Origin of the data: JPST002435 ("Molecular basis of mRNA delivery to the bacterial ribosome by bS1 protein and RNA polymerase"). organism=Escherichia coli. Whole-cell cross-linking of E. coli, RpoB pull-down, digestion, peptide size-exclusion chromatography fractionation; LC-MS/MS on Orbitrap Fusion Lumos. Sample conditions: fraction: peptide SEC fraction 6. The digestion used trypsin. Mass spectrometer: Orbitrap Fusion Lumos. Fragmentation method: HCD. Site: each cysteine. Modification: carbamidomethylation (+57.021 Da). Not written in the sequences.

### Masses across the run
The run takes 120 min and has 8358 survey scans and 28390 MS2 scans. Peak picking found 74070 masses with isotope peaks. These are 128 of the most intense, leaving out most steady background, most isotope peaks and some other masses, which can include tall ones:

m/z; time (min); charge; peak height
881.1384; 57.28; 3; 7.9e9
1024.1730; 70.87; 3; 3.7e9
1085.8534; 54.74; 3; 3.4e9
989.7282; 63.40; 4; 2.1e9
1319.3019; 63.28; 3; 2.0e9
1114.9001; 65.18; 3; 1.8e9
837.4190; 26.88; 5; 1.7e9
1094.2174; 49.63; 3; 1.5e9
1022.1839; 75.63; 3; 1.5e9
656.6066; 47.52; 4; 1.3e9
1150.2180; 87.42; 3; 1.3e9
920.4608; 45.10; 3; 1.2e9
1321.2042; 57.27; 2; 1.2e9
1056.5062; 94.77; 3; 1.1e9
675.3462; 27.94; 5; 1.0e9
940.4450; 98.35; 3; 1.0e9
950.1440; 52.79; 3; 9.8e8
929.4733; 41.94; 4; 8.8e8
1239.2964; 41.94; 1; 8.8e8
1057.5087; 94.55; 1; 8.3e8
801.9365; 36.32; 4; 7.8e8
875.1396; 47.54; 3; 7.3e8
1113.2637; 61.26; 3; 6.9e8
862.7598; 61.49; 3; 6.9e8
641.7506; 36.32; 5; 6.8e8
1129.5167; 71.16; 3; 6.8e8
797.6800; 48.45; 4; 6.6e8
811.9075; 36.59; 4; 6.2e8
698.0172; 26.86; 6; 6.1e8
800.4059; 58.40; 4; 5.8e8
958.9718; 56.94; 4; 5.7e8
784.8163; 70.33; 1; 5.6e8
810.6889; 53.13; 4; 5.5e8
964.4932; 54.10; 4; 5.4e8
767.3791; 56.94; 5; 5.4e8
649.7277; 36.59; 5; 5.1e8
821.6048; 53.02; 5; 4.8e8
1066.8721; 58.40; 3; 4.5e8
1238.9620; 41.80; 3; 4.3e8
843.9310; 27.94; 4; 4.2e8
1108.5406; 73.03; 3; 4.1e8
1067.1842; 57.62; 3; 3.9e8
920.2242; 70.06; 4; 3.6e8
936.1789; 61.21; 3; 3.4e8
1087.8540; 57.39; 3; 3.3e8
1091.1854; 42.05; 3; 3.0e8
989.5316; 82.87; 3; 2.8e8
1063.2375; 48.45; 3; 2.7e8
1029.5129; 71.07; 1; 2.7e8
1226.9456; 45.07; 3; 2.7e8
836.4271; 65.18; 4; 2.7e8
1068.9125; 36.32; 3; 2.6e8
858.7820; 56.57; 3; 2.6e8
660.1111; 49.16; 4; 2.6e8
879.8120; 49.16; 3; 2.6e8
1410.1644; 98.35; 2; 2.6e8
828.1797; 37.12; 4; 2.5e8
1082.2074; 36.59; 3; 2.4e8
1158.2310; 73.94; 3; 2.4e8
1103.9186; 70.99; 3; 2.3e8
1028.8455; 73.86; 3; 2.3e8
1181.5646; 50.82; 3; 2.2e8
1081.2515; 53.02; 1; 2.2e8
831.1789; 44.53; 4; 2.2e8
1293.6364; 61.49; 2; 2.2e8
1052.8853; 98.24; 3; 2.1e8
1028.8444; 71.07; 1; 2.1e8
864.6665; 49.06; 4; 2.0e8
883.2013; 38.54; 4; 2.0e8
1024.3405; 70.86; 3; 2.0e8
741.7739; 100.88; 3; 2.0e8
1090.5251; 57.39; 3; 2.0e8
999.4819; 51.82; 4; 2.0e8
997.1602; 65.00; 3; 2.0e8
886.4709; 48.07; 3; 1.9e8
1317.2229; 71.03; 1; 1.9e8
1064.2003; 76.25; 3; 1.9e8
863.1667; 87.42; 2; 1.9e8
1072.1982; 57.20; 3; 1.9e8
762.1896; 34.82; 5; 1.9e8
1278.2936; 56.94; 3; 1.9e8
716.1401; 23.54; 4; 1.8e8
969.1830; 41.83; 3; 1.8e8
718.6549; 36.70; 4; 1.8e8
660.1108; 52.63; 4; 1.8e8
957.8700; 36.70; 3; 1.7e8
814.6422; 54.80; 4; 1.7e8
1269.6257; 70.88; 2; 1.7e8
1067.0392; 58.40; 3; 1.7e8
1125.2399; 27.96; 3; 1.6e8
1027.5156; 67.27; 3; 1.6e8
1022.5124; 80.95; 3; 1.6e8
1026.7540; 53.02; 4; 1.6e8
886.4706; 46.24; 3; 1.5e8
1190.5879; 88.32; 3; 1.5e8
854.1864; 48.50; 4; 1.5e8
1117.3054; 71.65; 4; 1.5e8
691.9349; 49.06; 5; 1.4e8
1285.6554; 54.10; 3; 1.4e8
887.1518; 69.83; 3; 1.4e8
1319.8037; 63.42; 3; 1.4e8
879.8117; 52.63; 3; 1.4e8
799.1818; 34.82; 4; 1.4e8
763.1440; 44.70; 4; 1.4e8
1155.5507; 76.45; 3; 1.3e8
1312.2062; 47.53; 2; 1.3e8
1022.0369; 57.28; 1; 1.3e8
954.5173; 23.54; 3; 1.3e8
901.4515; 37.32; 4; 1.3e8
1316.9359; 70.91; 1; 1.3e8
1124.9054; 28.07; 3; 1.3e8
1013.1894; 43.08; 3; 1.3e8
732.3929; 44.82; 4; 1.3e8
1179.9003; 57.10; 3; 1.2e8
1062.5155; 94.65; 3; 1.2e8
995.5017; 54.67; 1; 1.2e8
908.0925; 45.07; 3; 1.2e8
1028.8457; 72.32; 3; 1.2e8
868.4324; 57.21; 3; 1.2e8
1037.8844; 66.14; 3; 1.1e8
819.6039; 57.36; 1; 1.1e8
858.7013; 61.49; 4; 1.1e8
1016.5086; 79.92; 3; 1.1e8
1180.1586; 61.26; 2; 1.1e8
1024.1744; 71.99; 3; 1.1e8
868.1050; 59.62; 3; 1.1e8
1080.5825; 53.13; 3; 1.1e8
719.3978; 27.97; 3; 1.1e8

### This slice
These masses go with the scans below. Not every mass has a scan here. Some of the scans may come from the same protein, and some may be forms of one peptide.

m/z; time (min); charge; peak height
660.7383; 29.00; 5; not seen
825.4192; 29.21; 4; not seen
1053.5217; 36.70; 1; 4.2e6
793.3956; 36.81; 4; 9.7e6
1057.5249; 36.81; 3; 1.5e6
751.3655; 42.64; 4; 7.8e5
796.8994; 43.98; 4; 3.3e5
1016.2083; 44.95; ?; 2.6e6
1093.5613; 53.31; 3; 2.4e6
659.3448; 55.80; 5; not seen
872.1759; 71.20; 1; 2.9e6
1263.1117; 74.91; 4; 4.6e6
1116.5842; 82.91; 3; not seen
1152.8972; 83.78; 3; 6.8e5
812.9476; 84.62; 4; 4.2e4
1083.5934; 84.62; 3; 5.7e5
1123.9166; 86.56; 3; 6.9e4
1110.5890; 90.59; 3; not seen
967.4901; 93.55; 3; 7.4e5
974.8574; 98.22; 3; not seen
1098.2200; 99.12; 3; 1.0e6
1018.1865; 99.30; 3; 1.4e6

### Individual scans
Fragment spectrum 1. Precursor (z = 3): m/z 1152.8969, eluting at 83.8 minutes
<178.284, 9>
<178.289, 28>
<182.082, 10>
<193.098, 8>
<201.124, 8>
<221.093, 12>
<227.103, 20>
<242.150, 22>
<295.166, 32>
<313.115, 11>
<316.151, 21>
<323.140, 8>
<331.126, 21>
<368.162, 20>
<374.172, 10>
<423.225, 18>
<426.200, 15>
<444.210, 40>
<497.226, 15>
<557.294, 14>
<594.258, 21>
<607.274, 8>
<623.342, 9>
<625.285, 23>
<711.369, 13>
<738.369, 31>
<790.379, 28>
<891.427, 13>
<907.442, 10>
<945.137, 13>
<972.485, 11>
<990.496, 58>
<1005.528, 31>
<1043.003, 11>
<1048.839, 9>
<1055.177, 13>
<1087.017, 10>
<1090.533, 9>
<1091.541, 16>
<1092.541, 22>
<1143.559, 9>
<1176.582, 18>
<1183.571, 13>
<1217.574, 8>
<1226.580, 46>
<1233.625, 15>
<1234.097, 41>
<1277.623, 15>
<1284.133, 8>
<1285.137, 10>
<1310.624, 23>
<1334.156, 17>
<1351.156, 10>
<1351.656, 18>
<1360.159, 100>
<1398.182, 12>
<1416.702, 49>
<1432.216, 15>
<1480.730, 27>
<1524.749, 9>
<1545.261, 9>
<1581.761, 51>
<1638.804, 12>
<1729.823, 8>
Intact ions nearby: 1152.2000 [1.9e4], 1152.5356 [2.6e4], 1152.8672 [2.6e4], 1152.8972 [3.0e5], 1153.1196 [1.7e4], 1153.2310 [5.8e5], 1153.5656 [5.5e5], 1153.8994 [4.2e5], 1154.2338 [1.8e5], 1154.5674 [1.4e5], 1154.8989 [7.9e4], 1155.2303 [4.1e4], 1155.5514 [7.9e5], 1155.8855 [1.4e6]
Fragment matches: no ion series assigned
Matches: unassigned

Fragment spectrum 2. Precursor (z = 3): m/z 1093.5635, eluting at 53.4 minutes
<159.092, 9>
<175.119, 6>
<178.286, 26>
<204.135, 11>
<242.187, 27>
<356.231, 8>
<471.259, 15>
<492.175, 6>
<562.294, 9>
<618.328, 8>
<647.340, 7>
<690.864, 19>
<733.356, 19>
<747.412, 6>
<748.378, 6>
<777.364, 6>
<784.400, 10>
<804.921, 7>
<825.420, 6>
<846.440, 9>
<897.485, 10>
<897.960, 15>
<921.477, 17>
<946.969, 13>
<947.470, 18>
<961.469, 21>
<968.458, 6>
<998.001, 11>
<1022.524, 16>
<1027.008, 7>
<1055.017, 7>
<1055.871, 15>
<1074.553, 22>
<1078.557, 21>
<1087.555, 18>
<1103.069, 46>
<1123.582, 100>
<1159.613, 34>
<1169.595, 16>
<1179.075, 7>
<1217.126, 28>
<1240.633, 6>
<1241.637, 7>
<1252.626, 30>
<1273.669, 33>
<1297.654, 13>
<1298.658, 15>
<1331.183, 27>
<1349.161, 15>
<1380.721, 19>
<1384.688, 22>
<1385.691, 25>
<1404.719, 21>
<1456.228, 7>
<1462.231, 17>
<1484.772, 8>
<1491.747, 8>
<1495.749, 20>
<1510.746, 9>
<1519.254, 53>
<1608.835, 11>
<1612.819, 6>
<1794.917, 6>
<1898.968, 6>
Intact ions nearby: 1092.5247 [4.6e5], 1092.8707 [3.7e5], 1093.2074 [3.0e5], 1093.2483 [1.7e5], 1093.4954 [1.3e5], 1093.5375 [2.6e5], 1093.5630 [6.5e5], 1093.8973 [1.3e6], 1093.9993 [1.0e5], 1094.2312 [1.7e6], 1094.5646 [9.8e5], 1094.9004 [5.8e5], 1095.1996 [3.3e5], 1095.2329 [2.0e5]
Fragment matches:
175.119  y1
647.340  y5
784.400  y6
897.485  y7
1123.582  y9
562.294  y9^2
1252.626  y10
1380.721  y11
690.864  y11^2
1495.749  y12
748.378  y12^2
1608.835  y13
804.921  y13^2
1794.917  y14
897.960  y14^2
998.001  y16^2
1103.069  y18^2
1159.613  y19^2
1217.126  y20^2
1273.669  y21^2
1331.183  y22^2
1404.719  y23^2
1462.231  y24^2
1519.254  y25^2
1055.871  y26^3
242.187  b2
356.231  b3
471.259  b4
618.328  b5
733.356  b6
846.440  b7
961.469  b8
1074.553  b9
1484.772  b13
1898.968  b16
1078.557  b18^2
1510.746  y25-17^2
1087.555  precursor-18^3
492.175  internal NDFD
159.092  Imm-W
Matches:
1. LKNDFDLDLPIAEWLDKEPELHEETLR (near certain, 99%)
From: Protein translocase subunit SecA (secA, P10408)

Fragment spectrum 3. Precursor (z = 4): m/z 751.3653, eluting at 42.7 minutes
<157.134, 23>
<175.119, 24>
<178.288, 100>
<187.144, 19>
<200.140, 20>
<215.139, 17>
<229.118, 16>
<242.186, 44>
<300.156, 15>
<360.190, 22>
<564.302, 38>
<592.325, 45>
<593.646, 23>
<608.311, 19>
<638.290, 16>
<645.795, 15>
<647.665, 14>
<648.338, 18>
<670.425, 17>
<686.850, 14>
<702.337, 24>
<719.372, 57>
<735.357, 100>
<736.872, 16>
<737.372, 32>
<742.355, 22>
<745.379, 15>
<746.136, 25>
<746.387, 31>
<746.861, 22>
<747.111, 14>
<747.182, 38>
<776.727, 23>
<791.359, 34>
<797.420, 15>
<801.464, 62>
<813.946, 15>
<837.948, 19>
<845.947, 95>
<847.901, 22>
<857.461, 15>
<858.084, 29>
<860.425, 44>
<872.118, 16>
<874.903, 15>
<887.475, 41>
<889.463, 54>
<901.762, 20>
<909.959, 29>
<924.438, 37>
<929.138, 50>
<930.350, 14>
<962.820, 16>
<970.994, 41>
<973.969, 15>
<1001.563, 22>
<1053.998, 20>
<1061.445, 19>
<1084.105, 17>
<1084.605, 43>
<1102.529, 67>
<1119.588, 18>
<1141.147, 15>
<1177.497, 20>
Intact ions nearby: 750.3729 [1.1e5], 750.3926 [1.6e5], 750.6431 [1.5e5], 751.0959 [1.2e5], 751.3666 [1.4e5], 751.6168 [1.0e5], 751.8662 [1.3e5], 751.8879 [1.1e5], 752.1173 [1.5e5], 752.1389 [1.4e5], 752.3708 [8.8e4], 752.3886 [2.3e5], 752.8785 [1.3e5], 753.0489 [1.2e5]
Fragment matches:
175.119  y1
648.338  y11^2
797.420  y14^2
845.947  y15^2
564.302  y15^3
889.463  y16^2
970.994  y17^2
647.665  y17^3
300.156  b3
1061.445  b10
887.475  y8-17
813.946  y15-64^2
857.461  y16-64^2
930.350  b9-18
746.861  precursor-17^4
747.111  precursor-17^4 13C
Matches:
1. EGIMDEGESLYSPANIMLM[Oxidation]HHVTAALR with an M+1 precursor (toss-up, 50%)
2. EGIMDEGESLYSPANIM[Oxidation]LMHHVTAALR with an M+1 precursor (toss-up, 40%)
From: Protein translocase subunit SecA (secA, P10408)

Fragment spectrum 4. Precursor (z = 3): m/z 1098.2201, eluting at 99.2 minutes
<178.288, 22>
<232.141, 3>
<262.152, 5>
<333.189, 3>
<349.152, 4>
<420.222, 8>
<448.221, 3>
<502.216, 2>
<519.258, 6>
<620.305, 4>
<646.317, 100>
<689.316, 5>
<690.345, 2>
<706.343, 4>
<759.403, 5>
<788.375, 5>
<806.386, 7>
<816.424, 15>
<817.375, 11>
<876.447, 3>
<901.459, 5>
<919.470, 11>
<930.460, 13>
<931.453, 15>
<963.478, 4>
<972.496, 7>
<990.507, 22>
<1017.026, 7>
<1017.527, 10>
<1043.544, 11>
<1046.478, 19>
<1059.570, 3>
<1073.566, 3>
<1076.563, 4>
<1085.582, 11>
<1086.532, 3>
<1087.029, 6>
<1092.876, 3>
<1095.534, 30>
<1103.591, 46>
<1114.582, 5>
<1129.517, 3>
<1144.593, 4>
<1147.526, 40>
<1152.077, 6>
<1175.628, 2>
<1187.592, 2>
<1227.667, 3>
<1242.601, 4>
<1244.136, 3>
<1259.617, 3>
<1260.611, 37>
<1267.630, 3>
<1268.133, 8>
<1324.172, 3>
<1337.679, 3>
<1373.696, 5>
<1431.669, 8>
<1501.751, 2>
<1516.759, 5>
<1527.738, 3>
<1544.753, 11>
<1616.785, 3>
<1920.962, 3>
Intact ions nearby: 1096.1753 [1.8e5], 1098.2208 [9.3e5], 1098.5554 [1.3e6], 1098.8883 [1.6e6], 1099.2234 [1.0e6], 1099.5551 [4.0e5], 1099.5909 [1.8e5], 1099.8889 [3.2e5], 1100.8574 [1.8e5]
Fragment matches:
262.152  y2
333.189  y3
420.222  y4
646.317  y6
759.403  y7
816.424  y8
931.453  y9
1046.478  y10
1147.526  y11
1260.611  y12
1373.696  y13
1501.751  y14
1616.785  y15
1095.534  y20^2
1152.077  y21^2
1187.592  y22^2
1244.136  y23^2
349.152  b3
448.221  b4
519.258  b5
620.305  b6
806.386  b7
919.470  b8
990.507  b9
1103.591  b10
1129.517  y11-18
1242.601  y12-18
1086.532  y20-18^2
1087.029  y20-17^2
788.375  b7-18
901.459  b8-18
972.496  b9-18
1085.582  b10-18
689.316  internal PLSEFD
Matches:
1. YGQVATWLALPLSEFDQIITDDGLPESASR (near certain, 99%)
From: Uncharacterized HTH-type transcriptional regulator YgbI (ygbI, P52598)

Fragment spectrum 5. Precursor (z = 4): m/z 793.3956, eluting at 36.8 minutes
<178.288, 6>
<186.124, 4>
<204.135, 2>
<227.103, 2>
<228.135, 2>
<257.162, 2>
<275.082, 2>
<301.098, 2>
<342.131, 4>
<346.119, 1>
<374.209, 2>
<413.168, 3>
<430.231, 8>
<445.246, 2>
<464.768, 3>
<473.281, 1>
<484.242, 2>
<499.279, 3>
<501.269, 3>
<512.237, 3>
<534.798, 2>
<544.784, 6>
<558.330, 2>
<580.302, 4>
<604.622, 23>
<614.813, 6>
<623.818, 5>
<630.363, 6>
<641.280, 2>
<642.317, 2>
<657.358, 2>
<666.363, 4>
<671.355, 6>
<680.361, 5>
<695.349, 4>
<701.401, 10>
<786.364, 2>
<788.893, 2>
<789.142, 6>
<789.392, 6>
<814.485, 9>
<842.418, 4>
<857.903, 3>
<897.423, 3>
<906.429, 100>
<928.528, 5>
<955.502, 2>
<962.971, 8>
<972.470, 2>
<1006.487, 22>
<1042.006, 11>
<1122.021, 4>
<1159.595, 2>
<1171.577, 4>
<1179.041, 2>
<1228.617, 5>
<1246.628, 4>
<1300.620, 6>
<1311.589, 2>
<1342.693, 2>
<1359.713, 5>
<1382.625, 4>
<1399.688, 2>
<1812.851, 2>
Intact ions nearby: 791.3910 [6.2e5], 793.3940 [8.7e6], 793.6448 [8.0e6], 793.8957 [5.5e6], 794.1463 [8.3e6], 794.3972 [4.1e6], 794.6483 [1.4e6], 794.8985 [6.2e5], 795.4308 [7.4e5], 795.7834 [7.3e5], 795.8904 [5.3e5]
Fragment matches:
204.135  y2
430.231  y4
501.269  y5
695.349  y7
842.418  y8
955.502  y9
1171.577  y11
1300.620  y12
1399.688  y13
857.903  y16^2
906.429  y17^2
604.622  y17^3
962.971  y18^2
642.317  y18^3
1006.487  y19^2
1042.006  y20^2
1122.021  y21^2
1179.041  y22^2
786.364  y22^3
257.162  b3
630.363  b6
701.401  b7
814.485  b8
928.528  b9
464.768  b9^2
544.784  b10^2
1159.595  b11
580.302  b11^2
1246.628  b12
623.818  b12^2
1359.713  b13
680.361  b13^2
186.124  y2-18
484.242  y5-17
897.423  y17-18^2
1228.617  b12-18
614.813  b12-18^2
1342.693  b13-17
671.355  b13-18^2
788.893  precursor-18^4
789.142  precursor-17^4
227.103  internal PE
228.135  internal LN
275.082  internal NC
342.131  internal PED
346.119  internal NCA
374.209  internal PYL
413.168  internal PEDA
445.246  internal PYLA
512.237  internal PEDAV
558.330  internal PYLAL
641.280  internal PEDAVE
789.392  precursor-17^4 13C
Matches:
1. AGKPYLALNCASIPEDAVESELFGHAPEGK (near certain, 99%)
From: HTH-type transcriptional regulatory protein TyrR (tyrR, P07604)

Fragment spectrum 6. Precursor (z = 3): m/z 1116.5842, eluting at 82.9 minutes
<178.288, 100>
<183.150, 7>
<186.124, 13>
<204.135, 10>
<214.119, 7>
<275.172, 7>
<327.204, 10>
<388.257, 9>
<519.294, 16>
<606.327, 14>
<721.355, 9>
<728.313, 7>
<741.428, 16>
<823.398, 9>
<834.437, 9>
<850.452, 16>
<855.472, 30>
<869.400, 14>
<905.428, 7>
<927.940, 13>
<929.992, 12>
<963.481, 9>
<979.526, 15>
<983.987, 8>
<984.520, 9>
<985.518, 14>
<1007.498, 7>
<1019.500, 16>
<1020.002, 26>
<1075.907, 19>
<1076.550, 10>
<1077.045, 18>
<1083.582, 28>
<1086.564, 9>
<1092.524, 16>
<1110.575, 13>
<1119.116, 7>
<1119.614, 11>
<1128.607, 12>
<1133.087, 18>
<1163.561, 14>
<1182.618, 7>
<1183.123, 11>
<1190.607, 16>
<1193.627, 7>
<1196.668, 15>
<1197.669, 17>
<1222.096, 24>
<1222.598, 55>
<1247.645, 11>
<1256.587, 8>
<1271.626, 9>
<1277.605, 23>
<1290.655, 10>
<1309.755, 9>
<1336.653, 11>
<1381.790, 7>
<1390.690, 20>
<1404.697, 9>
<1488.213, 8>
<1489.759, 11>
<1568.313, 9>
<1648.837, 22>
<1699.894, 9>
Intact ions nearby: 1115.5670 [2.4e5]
Fragment matches:
204.135  y2
275.172  y3
519.294  y5
606.327  y6
721.355  y7
834.437  y8
963.481  y9
1092.524  y10
1163.561  y11
1277.605  y12
1390.690  y13
1489.759  y14
1699.894  y16
850.452  y16^2
214.119  b2
327.204  b3
1648.837  b15
929.992  b17^2
979.526  b18^2
1128.607  b21^2
186.124  a2
1110.575  precursor-18^3
Matches:
1. NVISELLAEGVHW[Dioxidation]PAPIVINAEEIDSPFAGK (likely, 75%)
From: DNA ligase (ligA, P15042), if the peptide is right

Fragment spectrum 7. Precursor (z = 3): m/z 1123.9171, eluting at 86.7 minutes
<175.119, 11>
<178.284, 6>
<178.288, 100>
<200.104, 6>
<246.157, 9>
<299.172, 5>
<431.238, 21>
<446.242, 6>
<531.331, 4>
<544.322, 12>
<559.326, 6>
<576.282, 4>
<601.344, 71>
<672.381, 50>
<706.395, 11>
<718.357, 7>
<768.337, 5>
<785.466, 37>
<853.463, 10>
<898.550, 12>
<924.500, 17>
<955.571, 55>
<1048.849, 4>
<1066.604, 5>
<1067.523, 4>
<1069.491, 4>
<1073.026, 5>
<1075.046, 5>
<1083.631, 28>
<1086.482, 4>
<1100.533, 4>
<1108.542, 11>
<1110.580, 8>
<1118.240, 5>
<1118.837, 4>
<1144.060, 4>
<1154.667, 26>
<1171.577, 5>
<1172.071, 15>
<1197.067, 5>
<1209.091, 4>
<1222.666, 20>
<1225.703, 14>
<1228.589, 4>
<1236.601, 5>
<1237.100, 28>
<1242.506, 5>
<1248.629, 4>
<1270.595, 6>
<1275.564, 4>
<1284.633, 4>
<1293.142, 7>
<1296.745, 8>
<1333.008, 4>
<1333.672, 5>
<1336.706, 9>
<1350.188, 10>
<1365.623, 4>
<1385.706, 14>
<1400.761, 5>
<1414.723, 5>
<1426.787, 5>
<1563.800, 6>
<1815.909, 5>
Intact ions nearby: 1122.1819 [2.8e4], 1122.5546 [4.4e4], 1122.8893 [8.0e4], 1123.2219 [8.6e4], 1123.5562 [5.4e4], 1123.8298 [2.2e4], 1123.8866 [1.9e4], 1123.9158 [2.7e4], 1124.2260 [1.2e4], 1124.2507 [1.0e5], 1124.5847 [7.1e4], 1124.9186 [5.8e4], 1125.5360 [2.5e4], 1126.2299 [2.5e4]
Fragment matches:
175.119  y1
246.157  y2
431.238  y4
544.322  y5
601.344  y6
672.381  y7
785.466  y8
898.550  y9
955.571  y10
1083.631  y11
1154.667  y12
1225.703  y13
1296.745  y14
446.242  b4
559.326  b5
706.395  b6
853.463  b7
924.500  b8
1222.666  b11
1336.706  b12
1815.909  b17
1066.604  y11-17
531.331  a5
1118.240  precursor-17^3
200.104  internal AQ
299.172  internal IQG
Matches:
1. FIQGLFFAGQINGTTGYEEAAAQGLLAGLNAAR (near certain, 99%)
From: tRNA uridine 5-carboxymethylaminomethyl modification enzyme MnmG (mnmG, Q8XAY0)

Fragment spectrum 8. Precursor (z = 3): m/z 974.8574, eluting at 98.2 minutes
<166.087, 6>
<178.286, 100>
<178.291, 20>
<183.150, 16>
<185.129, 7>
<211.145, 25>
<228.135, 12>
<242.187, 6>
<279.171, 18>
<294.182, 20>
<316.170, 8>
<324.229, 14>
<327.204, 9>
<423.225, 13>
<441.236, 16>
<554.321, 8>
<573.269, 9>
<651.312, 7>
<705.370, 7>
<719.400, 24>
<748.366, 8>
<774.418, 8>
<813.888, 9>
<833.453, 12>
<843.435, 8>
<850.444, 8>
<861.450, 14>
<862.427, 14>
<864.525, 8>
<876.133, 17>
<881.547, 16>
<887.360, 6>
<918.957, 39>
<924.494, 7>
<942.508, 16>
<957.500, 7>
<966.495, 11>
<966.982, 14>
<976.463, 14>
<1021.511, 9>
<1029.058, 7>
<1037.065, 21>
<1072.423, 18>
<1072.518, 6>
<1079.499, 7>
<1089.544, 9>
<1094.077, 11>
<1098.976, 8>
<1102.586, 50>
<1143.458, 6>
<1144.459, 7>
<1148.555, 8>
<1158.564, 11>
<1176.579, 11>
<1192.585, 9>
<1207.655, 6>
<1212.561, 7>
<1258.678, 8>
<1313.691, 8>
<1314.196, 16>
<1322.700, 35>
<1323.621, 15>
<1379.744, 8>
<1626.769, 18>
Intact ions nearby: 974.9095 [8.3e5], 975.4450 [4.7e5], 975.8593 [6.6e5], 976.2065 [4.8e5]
Fragment matches:
166.087  y1
279.171  y2
719.400  y6
850.444  y7
1021.511  y17^2
228.135  b2
327.204  b3
881.547  b8
1037.065  b18^2
1102.586  b19^2
1207.655  b21^2
1322.700  b23^2
864.525  b8-17
1094.077  b19-17^2
1313.691  b23-18^2
1314.196  b23-17^2
441.236  internal PLTE
554.321  internal PLTEL
Matches:
1. LNVLTLNLPPLRDCPQDIMPLTELF (very likely, 90%)
From: HTH-type transcriptional regulatory protein TyrR (tyrR, P07604)

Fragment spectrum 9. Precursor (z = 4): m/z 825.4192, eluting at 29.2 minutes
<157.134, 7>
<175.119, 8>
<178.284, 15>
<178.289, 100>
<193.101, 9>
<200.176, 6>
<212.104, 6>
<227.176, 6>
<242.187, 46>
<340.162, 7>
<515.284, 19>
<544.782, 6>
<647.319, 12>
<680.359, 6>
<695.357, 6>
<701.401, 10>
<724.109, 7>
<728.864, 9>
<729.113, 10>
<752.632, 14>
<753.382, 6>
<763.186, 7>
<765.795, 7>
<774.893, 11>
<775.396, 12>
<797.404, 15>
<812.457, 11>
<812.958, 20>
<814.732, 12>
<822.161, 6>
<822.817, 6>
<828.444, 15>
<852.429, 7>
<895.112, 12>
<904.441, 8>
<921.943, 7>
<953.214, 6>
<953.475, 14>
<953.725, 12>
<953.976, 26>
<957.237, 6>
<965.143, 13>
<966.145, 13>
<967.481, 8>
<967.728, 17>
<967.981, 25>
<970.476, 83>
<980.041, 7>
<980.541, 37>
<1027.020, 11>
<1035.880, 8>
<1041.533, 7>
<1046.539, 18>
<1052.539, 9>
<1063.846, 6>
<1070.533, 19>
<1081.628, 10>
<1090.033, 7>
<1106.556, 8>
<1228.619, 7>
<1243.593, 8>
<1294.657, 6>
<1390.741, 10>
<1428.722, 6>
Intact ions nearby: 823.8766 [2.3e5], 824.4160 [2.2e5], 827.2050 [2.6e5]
Compared with scan 5, this peptide measures about 128.09 Da heavier. Shared peaks include scan 5's b7, b10^2 and b13^2. Moved by the same mass, divided by the ion's charge: scan 5's y12 to 1428.722 (y13 here), y16^2 to 921.943 (y17^2 here), y17^2 to 970.476 (y18^2 here), y17^3 to 647.319 (y18^3 here), y18^2 to 1027.020 (y19^2 here).
Fragment matches:
1428.722  y13
921.943  y17^2
970.476  y18^2
647.319  y18^3
1027.020  y19^2
1070.533  y20^2
701.401  b7
544.782  b10^2
680.359  b13^2
1228.619  b12-18
Matches:
1. AGKPYLALNCASIPEDAVESELFGHAPEGKK (toss-up, 60%)
From: HTH-type transcriptional regulatory protein TyrR (tyrR, P07604), if the peptide is right

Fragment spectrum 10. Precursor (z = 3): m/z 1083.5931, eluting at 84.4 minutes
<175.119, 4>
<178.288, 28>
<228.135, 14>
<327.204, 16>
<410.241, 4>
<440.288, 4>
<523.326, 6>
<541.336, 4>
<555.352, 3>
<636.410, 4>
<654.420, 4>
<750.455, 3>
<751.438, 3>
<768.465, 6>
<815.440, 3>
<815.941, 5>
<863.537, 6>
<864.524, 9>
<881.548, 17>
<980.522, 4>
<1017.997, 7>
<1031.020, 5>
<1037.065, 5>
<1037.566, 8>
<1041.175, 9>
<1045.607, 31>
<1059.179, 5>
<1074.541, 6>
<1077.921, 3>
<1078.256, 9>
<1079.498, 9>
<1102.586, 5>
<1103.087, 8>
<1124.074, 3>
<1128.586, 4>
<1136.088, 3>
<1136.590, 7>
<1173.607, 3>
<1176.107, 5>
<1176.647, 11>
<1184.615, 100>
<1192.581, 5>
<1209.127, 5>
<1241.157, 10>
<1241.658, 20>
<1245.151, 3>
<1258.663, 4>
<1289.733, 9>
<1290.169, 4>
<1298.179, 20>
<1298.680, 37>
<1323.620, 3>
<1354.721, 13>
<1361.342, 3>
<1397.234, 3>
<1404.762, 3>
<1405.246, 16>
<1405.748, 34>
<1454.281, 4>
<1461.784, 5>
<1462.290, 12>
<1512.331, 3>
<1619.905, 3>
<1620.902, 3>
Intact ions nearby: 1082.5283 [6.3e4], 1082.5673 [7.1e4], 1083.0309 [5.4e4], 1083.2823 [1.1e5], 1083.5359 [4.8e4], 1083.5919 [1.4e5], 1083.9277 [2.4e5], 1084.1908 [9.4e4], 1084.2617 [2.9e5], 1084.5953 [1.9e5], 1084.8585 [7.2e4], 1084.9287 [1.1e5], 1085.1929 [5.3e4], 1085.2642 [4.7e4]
Compared with scan 8, the neutral mass is about 326.21 Da heavier. The peaks in common include scan 8's b2, b3, b8, b18^2 and b19^2. Shifted by that mass, divided by the ion's charge: scan 8's y6 to 1045.607 (y9 here), y7 to 1176.647 (y10 here), y17^2 to 1184.615 (y20^2 here).
Fragment matches:
175.119  y1
1045.607  y9
1176.647  y10
1289.733  y11
1404.762  y12
815.440  y14^2
1031.020  y17^2
1136.088  y19^2
1184.615  y20^2
1241.157  y21^2
1298.179  y22^2
1354.721  y23^2
1405.246  y24^2
1461.784  y25^2
228.135  b2
327.204  b3
440.288  b4
541.336  b5
654.420  b6
768.465  b7
881.548  b8
1619.905  b14
980.522  b17^2
1037.065  b18^2
1102.586  b19^2
1176.107  y20-17^2
523.326  b5-18
636.410  b6-18
750.455  b7-18
751.438  b7-17
863.537  b8-18
864.524  b8-17
1077.921  precursor-17^3
815.941  y14^2 13C
1037.566  b18^2 13C
1078.256  precursor-17^3 13C
1103.087  b19^2 13C
1136.590  y19^2 13C
1241.658  y21^2 13C
1298.680  y22^2 13C
1405.748  y24^2 13C
1462.290  y25^2 13C
1620.902  b14 13C
Matches:
1. LNVLTLNLPPLRDCPQDIMPLTELFVAR (near certain, 99%)
From: HTH-type transcriptional regulatory protein TyrR (tyrR, P07604)

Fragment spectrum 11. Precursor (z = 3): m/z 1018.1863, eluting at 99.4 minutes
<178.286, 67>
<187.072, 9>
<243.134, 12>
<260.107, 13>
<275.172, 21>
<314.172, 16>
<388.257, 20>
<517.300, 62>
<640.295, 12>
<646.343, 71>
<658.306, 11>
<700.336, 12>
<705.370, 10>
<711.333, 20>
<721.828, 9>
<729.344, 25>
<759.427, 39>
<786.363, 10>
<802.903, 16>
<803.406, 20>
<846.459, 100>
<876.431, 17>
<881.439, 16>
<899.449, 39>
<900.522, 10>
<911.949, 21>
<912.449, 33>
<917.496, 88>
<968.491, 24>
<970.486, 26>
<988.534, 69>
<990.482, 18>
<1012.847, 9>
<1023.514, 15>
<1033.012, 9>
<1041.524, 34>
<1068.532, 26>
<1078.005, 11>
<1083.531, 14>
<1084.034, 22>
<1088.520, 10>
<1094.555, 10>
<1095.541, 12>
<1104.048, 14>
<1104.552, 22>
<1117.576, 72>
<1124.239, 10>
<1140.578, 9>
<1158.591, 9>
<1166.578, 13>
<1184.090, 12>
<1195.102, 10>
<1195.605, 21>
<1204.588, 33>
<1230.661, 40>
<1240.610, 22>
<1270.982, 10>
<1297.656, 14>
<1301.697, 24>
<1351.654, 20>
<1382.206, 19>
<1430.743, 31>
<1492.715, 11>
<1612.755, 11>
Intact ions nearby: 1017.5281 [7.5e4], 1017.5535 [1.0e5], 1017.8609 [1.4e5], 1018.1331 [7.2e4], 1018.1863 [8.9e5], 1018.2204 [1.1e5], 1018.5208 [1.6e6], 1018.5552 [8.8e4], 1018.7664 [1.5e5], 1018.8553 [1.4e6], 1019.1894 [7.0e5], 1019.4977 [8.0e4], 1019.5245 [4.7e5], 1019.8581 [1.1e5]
Fragment matches:
275.172  y2
388.257  y3
517.300  y4
646.343  y5
759.427  y6
846.459  y7
917.496  y8
988.534  y9
1117.576  y10
1230.661  y11
1301.697  y12
1430.743  y13
658.306  b7
729.344  b8
786.363  b9
899.449  b10
970.486  b11
1041.524  b12
1204.588  b13
1351.654  b14
640.295  b7-18
711.333  b8-18
881.439  b10-18
1023.514  b12-18
187.072  internal GE
243.134  internal LE
314.172  internal LEA
Matches:
1. EVGEATAAGLAAYFGTLEALEAASIEELQK (near certain, 99%)
From: DNA ligase (ligA, P15042)

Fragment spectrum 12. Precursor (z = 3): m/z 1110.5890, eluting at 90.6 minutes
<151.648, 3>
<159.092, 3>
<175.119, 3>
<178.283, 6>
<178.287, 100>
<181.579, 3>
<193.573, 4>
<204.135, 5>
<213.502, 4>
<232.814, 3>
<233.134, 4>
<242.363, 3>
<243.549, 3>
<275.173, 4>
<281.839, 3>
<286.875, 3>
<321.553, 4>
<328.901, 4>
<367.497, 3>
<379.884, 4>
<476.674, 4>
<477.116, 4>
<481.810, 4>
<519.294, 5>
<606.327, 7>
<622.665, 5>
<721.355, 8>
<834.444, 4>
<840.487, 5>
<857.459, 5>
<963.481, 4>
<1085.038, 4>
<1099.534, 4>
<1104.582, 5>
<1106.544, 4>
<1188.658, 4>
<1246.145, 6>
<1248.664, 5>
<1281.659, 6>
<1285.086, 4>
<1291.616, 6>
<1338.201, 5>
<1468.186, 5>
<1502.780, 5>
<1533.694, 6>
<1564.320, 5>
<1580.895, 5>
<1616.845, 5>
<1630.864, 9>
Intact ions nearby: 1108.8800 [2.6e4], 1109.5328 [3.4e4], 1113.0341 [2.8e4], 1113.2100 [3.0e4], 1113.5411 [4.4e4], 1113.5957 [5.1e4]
Fragment matches:
204.135  y2
275.173  y3
519.294  y5
606.327  y6
721.355  y7
834.444  y8
963.481  y9
1106.544  y10
1291.616  y12
840.487  b8
1616.845  b15
857.459  b16^2
1248.664  b23^2
1104.582  precursor-18^3
159.092  Imm-W
Matches:
1. NVISELLAEGVHWPAPIVINAE[Methyl]EIDSPFAGK (long shot, 35%)
From: DNA ligase (ligA, P15042), if the peptide is right

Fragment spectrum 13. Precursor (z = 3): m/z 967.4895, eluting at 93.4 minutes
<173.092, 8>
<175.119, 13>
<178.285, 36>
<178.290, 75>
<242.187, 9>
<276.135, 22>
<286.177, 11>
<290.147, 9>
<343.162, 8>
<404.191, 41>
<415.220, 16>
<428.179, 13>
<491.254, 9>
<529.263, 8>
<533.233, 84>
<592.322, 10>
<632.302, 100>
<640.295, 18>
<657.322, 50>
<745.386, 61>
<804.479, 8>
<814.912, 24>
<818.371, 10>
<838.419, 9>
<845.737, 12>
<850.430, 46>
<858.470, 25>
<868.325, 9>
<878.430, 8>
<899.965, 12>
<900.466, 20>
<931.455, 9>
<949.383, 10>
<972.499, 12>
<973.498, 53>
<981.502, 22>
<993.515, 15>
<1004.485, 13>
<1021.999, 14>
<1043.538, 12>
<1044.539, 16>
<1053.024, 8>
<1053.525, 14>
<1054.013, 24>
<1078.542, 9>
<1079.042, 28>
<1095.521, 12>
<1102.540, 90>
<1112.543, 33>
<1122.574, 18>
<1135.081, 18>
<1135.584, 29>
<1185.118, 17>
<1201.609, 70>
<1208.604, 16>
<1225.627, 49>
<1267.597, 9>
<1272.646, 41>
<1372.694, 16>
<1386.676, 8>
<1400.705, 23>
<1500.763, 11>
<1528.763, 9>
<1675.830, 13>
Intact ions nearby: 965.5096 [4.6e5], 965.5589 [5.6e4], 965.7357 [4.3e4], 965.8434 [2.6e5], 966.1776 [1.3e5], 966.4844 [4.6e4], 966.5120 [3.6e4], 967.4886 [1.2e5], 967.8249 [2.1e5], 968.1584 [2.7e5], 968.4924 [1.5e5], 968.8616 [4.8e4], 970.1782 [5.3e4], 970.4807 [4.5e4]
Fragment matches:
175.119  y1
290.147  y2
404.191  y3
533.233  y4
632.302  y5
745.386  y6
858.470  y7
973.498  y8
1102.540  y9
1201.609  y10
1272.646  y11
1400.705  y12
1528.763  y13
1675.830  y14
838.419  y14^2
1122.574  y19^2
173.092  b2
286.177  b3
415.220  b4
529.263  b5
657.322  b6
981.502  b9
1112.543  b10
1225.627  b11
1372.694  b12
1500.763  b13
640.295  b6-17
1095.521  b10-17
1208.604  b11-17
276.135  internal FQ
343.162  internal VEN
Matches:
1. TALENQPNLMIFQQAVEDLIVENDR (near certain, 99%)
From: tRNA uridine 5-carboxymethylaminomethyl modification enzyme MnmG (mnmG, Q8XAY0)

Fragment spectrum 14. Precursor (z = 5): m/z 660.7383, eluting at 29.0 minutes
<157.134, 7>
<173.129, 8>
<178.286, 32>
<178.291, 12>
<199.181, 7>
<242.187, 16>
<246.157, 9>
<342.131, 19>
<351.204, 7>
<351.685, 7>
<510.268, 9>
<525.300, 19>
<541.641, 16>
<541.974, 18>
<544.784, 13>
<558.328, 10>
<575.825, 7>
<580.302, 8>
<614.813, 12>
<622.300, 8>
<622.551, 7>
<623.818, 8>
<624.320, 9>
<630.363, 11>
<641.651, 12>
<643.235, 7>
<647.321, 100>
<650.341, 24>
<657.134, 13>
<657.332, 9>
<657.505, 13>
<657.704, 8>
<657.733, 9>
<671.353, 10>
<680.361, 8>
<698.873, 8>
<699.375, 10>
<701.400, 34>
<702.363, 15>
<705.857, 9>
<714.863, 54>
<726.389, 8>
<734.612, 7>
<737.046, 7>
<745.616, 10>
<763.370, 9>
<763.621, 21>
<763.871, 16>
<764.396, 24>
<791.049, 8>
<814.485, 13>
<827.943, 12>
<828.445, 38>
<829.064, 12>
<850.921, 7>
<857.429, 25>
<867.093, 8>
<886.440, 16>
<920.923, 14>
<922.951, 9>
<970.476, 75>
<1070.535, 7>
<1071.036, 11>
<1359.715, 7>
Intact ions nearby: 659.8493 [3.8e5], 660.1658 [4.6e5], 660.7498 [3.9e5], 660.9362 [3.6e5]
Fragment matches:
558.328  y5
650.341  y12^2
714.863  y13^2
764.396  y14^2
857.429  y16^2
970.476  y18^2
647.321  y18^3
1070.535  y20^2
791.049  y22^3
829.064  y23^3
630.363  b6
701.400  b7
351.204  b7^2
814.485  b8
544.784  b10^2
580.302  b11^2
623.818  b12^2
1359.715  b13
680.361  b13^2
850.921  b16^2
886.440  b17^2
705.857  y13-18^2
614.813  b12-18^2
671.353  b13-18^2
657.134  precursor-17^5
342.131  internal PED
624.320  b12^2 13C
657.332  precursor-17^5 13C
1071.036  y20^2 13C
Matches:
1. AGKPYLALNCASIPEDAVESELFGHAPEGKK with an M+1 precursor (very likely, 90%)
From: HTH-type transcriptional regulatory protein TyrR (tyrR, P07604)

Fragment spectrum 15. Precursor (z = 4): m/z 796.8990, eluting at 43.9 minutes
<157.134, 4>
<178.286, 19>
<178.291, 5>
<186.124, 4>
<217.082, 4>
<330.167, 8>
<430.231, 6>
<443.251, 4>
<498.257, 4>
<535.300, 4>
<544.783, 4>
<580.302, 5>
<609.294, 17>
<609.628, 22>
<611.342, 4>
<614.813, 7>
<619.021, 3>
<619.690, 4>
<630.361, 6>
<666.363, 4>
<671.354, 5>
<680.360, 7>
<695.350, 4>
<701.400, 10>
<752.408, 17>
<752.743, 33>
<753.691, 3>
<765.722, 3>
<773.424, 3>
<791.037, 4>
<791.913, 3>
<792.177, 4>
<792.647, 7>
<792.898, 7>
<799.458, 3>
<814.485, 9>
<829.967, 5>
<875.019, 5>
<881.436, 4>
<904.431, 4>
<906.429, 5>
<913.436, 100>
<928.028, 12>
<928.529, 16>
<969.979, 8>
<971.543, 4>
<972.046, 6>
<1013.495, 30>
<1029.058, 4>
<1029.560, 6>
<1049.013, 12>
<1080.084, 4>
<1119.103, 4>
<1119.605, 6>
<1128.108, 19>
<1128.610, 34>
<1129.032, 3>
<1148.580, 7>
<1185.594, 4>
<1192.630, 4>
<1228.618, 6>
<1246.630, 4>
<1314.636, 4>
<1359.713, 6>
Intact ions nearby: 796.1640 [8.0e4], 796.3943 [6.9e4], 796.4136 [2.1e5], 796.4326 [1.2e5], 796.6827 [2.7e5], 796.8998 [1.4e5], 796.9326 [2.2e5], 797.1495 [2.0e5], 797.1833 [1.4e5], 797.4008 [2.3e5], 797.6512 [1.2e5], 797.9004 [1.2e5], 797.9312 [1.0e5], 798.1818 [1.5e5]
Fragment matches:
430.231  y4
695.350  y7
1185.594  y11
1314.636  y12
913.436  y17^2
609.294  y17^3
969.979  y18^2
1013.495  y19^2
1049.013  y20^2
1129.032  y21^2
791.037  y22^3
630.361  b6
701.400  b7
814.485  b8
928.529  b9
544.783  b10^2
580.302  b11^2
1246.630  b12
1359.713  b13
680.360  b13^2
186.124  y2-18
904.431  y17-18^2
1228.618  b12-18
614.813  b12-18^2
671.354  b13-18^2
792.647  precursor-17^4
217.082  internal ES
609.628  y17^3 13C
792.898  precursor-17^4 13C
Matches:
1. AGKPYLALNCASIPEDAVESE[Methyl]LFGHAPEGK (long shot, 35%)
From: HTH-type transcriptional regulatory protein TyrR (tyrR, P07604), if the peptide is right

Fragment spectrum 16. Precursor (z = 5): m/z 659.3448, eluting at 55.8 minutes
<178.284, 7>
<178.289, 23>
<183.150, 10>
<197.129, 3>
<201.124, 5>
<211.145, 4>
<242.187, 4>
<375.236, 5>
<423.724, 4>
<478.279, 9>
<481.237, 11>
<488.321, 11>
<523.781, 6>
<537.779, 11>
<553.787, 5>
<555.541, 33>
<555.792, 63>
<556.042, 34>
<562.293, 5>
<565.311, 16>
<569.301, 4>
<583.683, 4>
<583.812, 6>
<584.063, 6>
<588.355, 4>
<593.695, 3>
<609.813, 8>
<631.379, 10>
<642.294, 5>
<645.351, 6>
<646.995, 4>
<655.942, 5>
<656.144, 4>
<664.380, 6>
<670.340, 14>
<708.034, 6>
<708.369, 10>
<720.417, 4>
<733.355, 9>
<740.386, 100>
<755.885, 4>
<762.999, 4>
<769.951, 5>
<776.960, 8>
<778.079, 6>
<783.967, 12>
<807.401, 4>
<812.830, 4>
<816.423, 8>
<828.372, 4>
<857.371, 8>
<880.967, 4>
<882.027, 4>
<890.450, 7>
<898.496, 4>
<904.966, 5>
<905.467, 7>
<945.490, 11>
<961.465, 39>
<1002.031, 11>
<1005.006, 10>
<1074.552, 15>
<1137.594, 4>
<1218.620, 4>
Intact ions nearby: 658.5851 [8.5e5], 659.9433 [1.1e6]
Fragment matches:
1137.594  y9
569.301  y9^2
904.966  y14^2
1005.006  y16^2
670.340  y16^3
708.034  y17^3
740.386  y18^3
778.079  y19^3
816.423  y20^3
242.187  b2
733.355  b6
423.724  b7^2
961.465  b8
481.237  b8^2
1074.552  b9
537.779  b9^2
655.942  precursor-17^5
656.144  precursor-17^5 13C
708.369  y17^3 13C
905.467  y14^2 13C
Matches:
1. LKNDFDLDLPIAEWLDKEPE[Methyl]LHEETLR (long shot, 10%)
2. LKNDFDLDLPIAEWLDKEPELHE[Methyl]ETLR (long shot, 10%)
3. LKNDFDLDLPIAEWLDKEPELHEE[Methyl]TLR (long shot, 10%)
From: Protein translocase subunit SecA (secA, P10408), if the peptide is right

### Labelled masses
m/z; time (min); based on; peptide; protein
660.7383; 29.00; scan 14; AGKPYLALNCASIPEDAVESELFGHAPEGKK with an M+1 precursor; tyrR
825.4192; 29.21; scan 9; AGKPYLALNCASIPEDAVESELFGHAPEGKK (uncertain); tyrR, if the peptide is right
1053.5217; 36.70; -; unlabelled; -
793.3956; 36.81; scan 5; AGKPYLALNCASIPEDAVESELFGHAPEGK; tyrR
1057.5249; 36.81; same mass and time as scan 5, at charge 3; AGKPYLALNCASIPEDAVESELFGHAPEGK; tyrR
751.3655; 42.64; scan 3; EGIMDEGESLYSPANIMLM[Oxidation]HHVTAALR with an M+1 precursor (site uncertain); secA
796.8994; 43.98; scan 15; AGKPYLALNCASIPEDAVESE[Methyl]LFGHAPEGK (only a guess); tyrR, if the peptide is right
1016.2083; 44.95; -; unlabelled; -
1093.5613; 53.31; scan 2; LKNDFDLDLPIAEWLDKEPELHEETLR; secA
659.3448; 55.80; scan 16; LKNDFDLDLPIAEWLDKEPE[Methyl]LHEETLR (only a guess); secA, if the peptide is right
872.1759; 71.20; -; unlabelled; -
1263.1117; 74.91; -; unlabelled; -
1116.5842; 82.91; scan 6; NVISELLAEGVHW[Dioxidation]PAPIVINAEEIDSPFAGK (uncertain); ligA, if the peptide is right
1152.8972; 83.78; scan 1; unlabelled; -
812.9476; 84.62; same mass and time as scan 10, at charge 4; LNVLTLNLPPLRDCPQDIMPLTELFVAR; tyrR
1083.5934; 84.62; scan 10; LNVLTLNLPPLRDCPQDIMPLTELFVAR; tyrR
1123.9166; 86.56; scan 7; FIQGLFFAGQINGTTGYEEAAAQGLLAGLNAAR; mnmG
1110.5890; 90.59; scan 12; NVISELLAEGVHWPAPIVINAE[Methyl]EIDSPFAGK (only a guess); ligA, if the peptide is right
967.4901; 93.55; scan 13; TALENQPNLMIFQQAVEDLIVENDR; mnmG
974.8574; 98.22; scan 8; LNVLTLNLPPLRDCPQDIMPLTELF; tyrR
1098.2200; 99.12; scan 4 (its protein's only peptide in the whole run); YGQVATWLALPLSEFDQIITDDGLPESASR; ygbI (rests on one peptide)
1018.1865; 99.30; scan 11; EVGEATAAGLAAYFGTLEALEAASIEELQK; ligA

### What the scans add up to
- Scans 2 and 3: 2 peptides of Protein translocase subunit SecA (secA, P10408). These scans cover residues 289-315 and 710-736 of its 901 residues. Scan 16 may belong here too.
- Scans 5, 8, 10 and 14: 4 peptides of HTH-type transcriptional regulatory protein TyrR (tyrR, P07604). These scans cover residues 254-284 and 360-387 of its 513 residues. Scans 9 and 15 may belong here too.
- Scans 7 and 13: 2 peptides of tRNA uridine 5-carboxymethylaminomethyl modification enzyme MnmG (mnmG, Q8XAY0). These scans cover residues 110-134 and 361-393 of its 629 residues.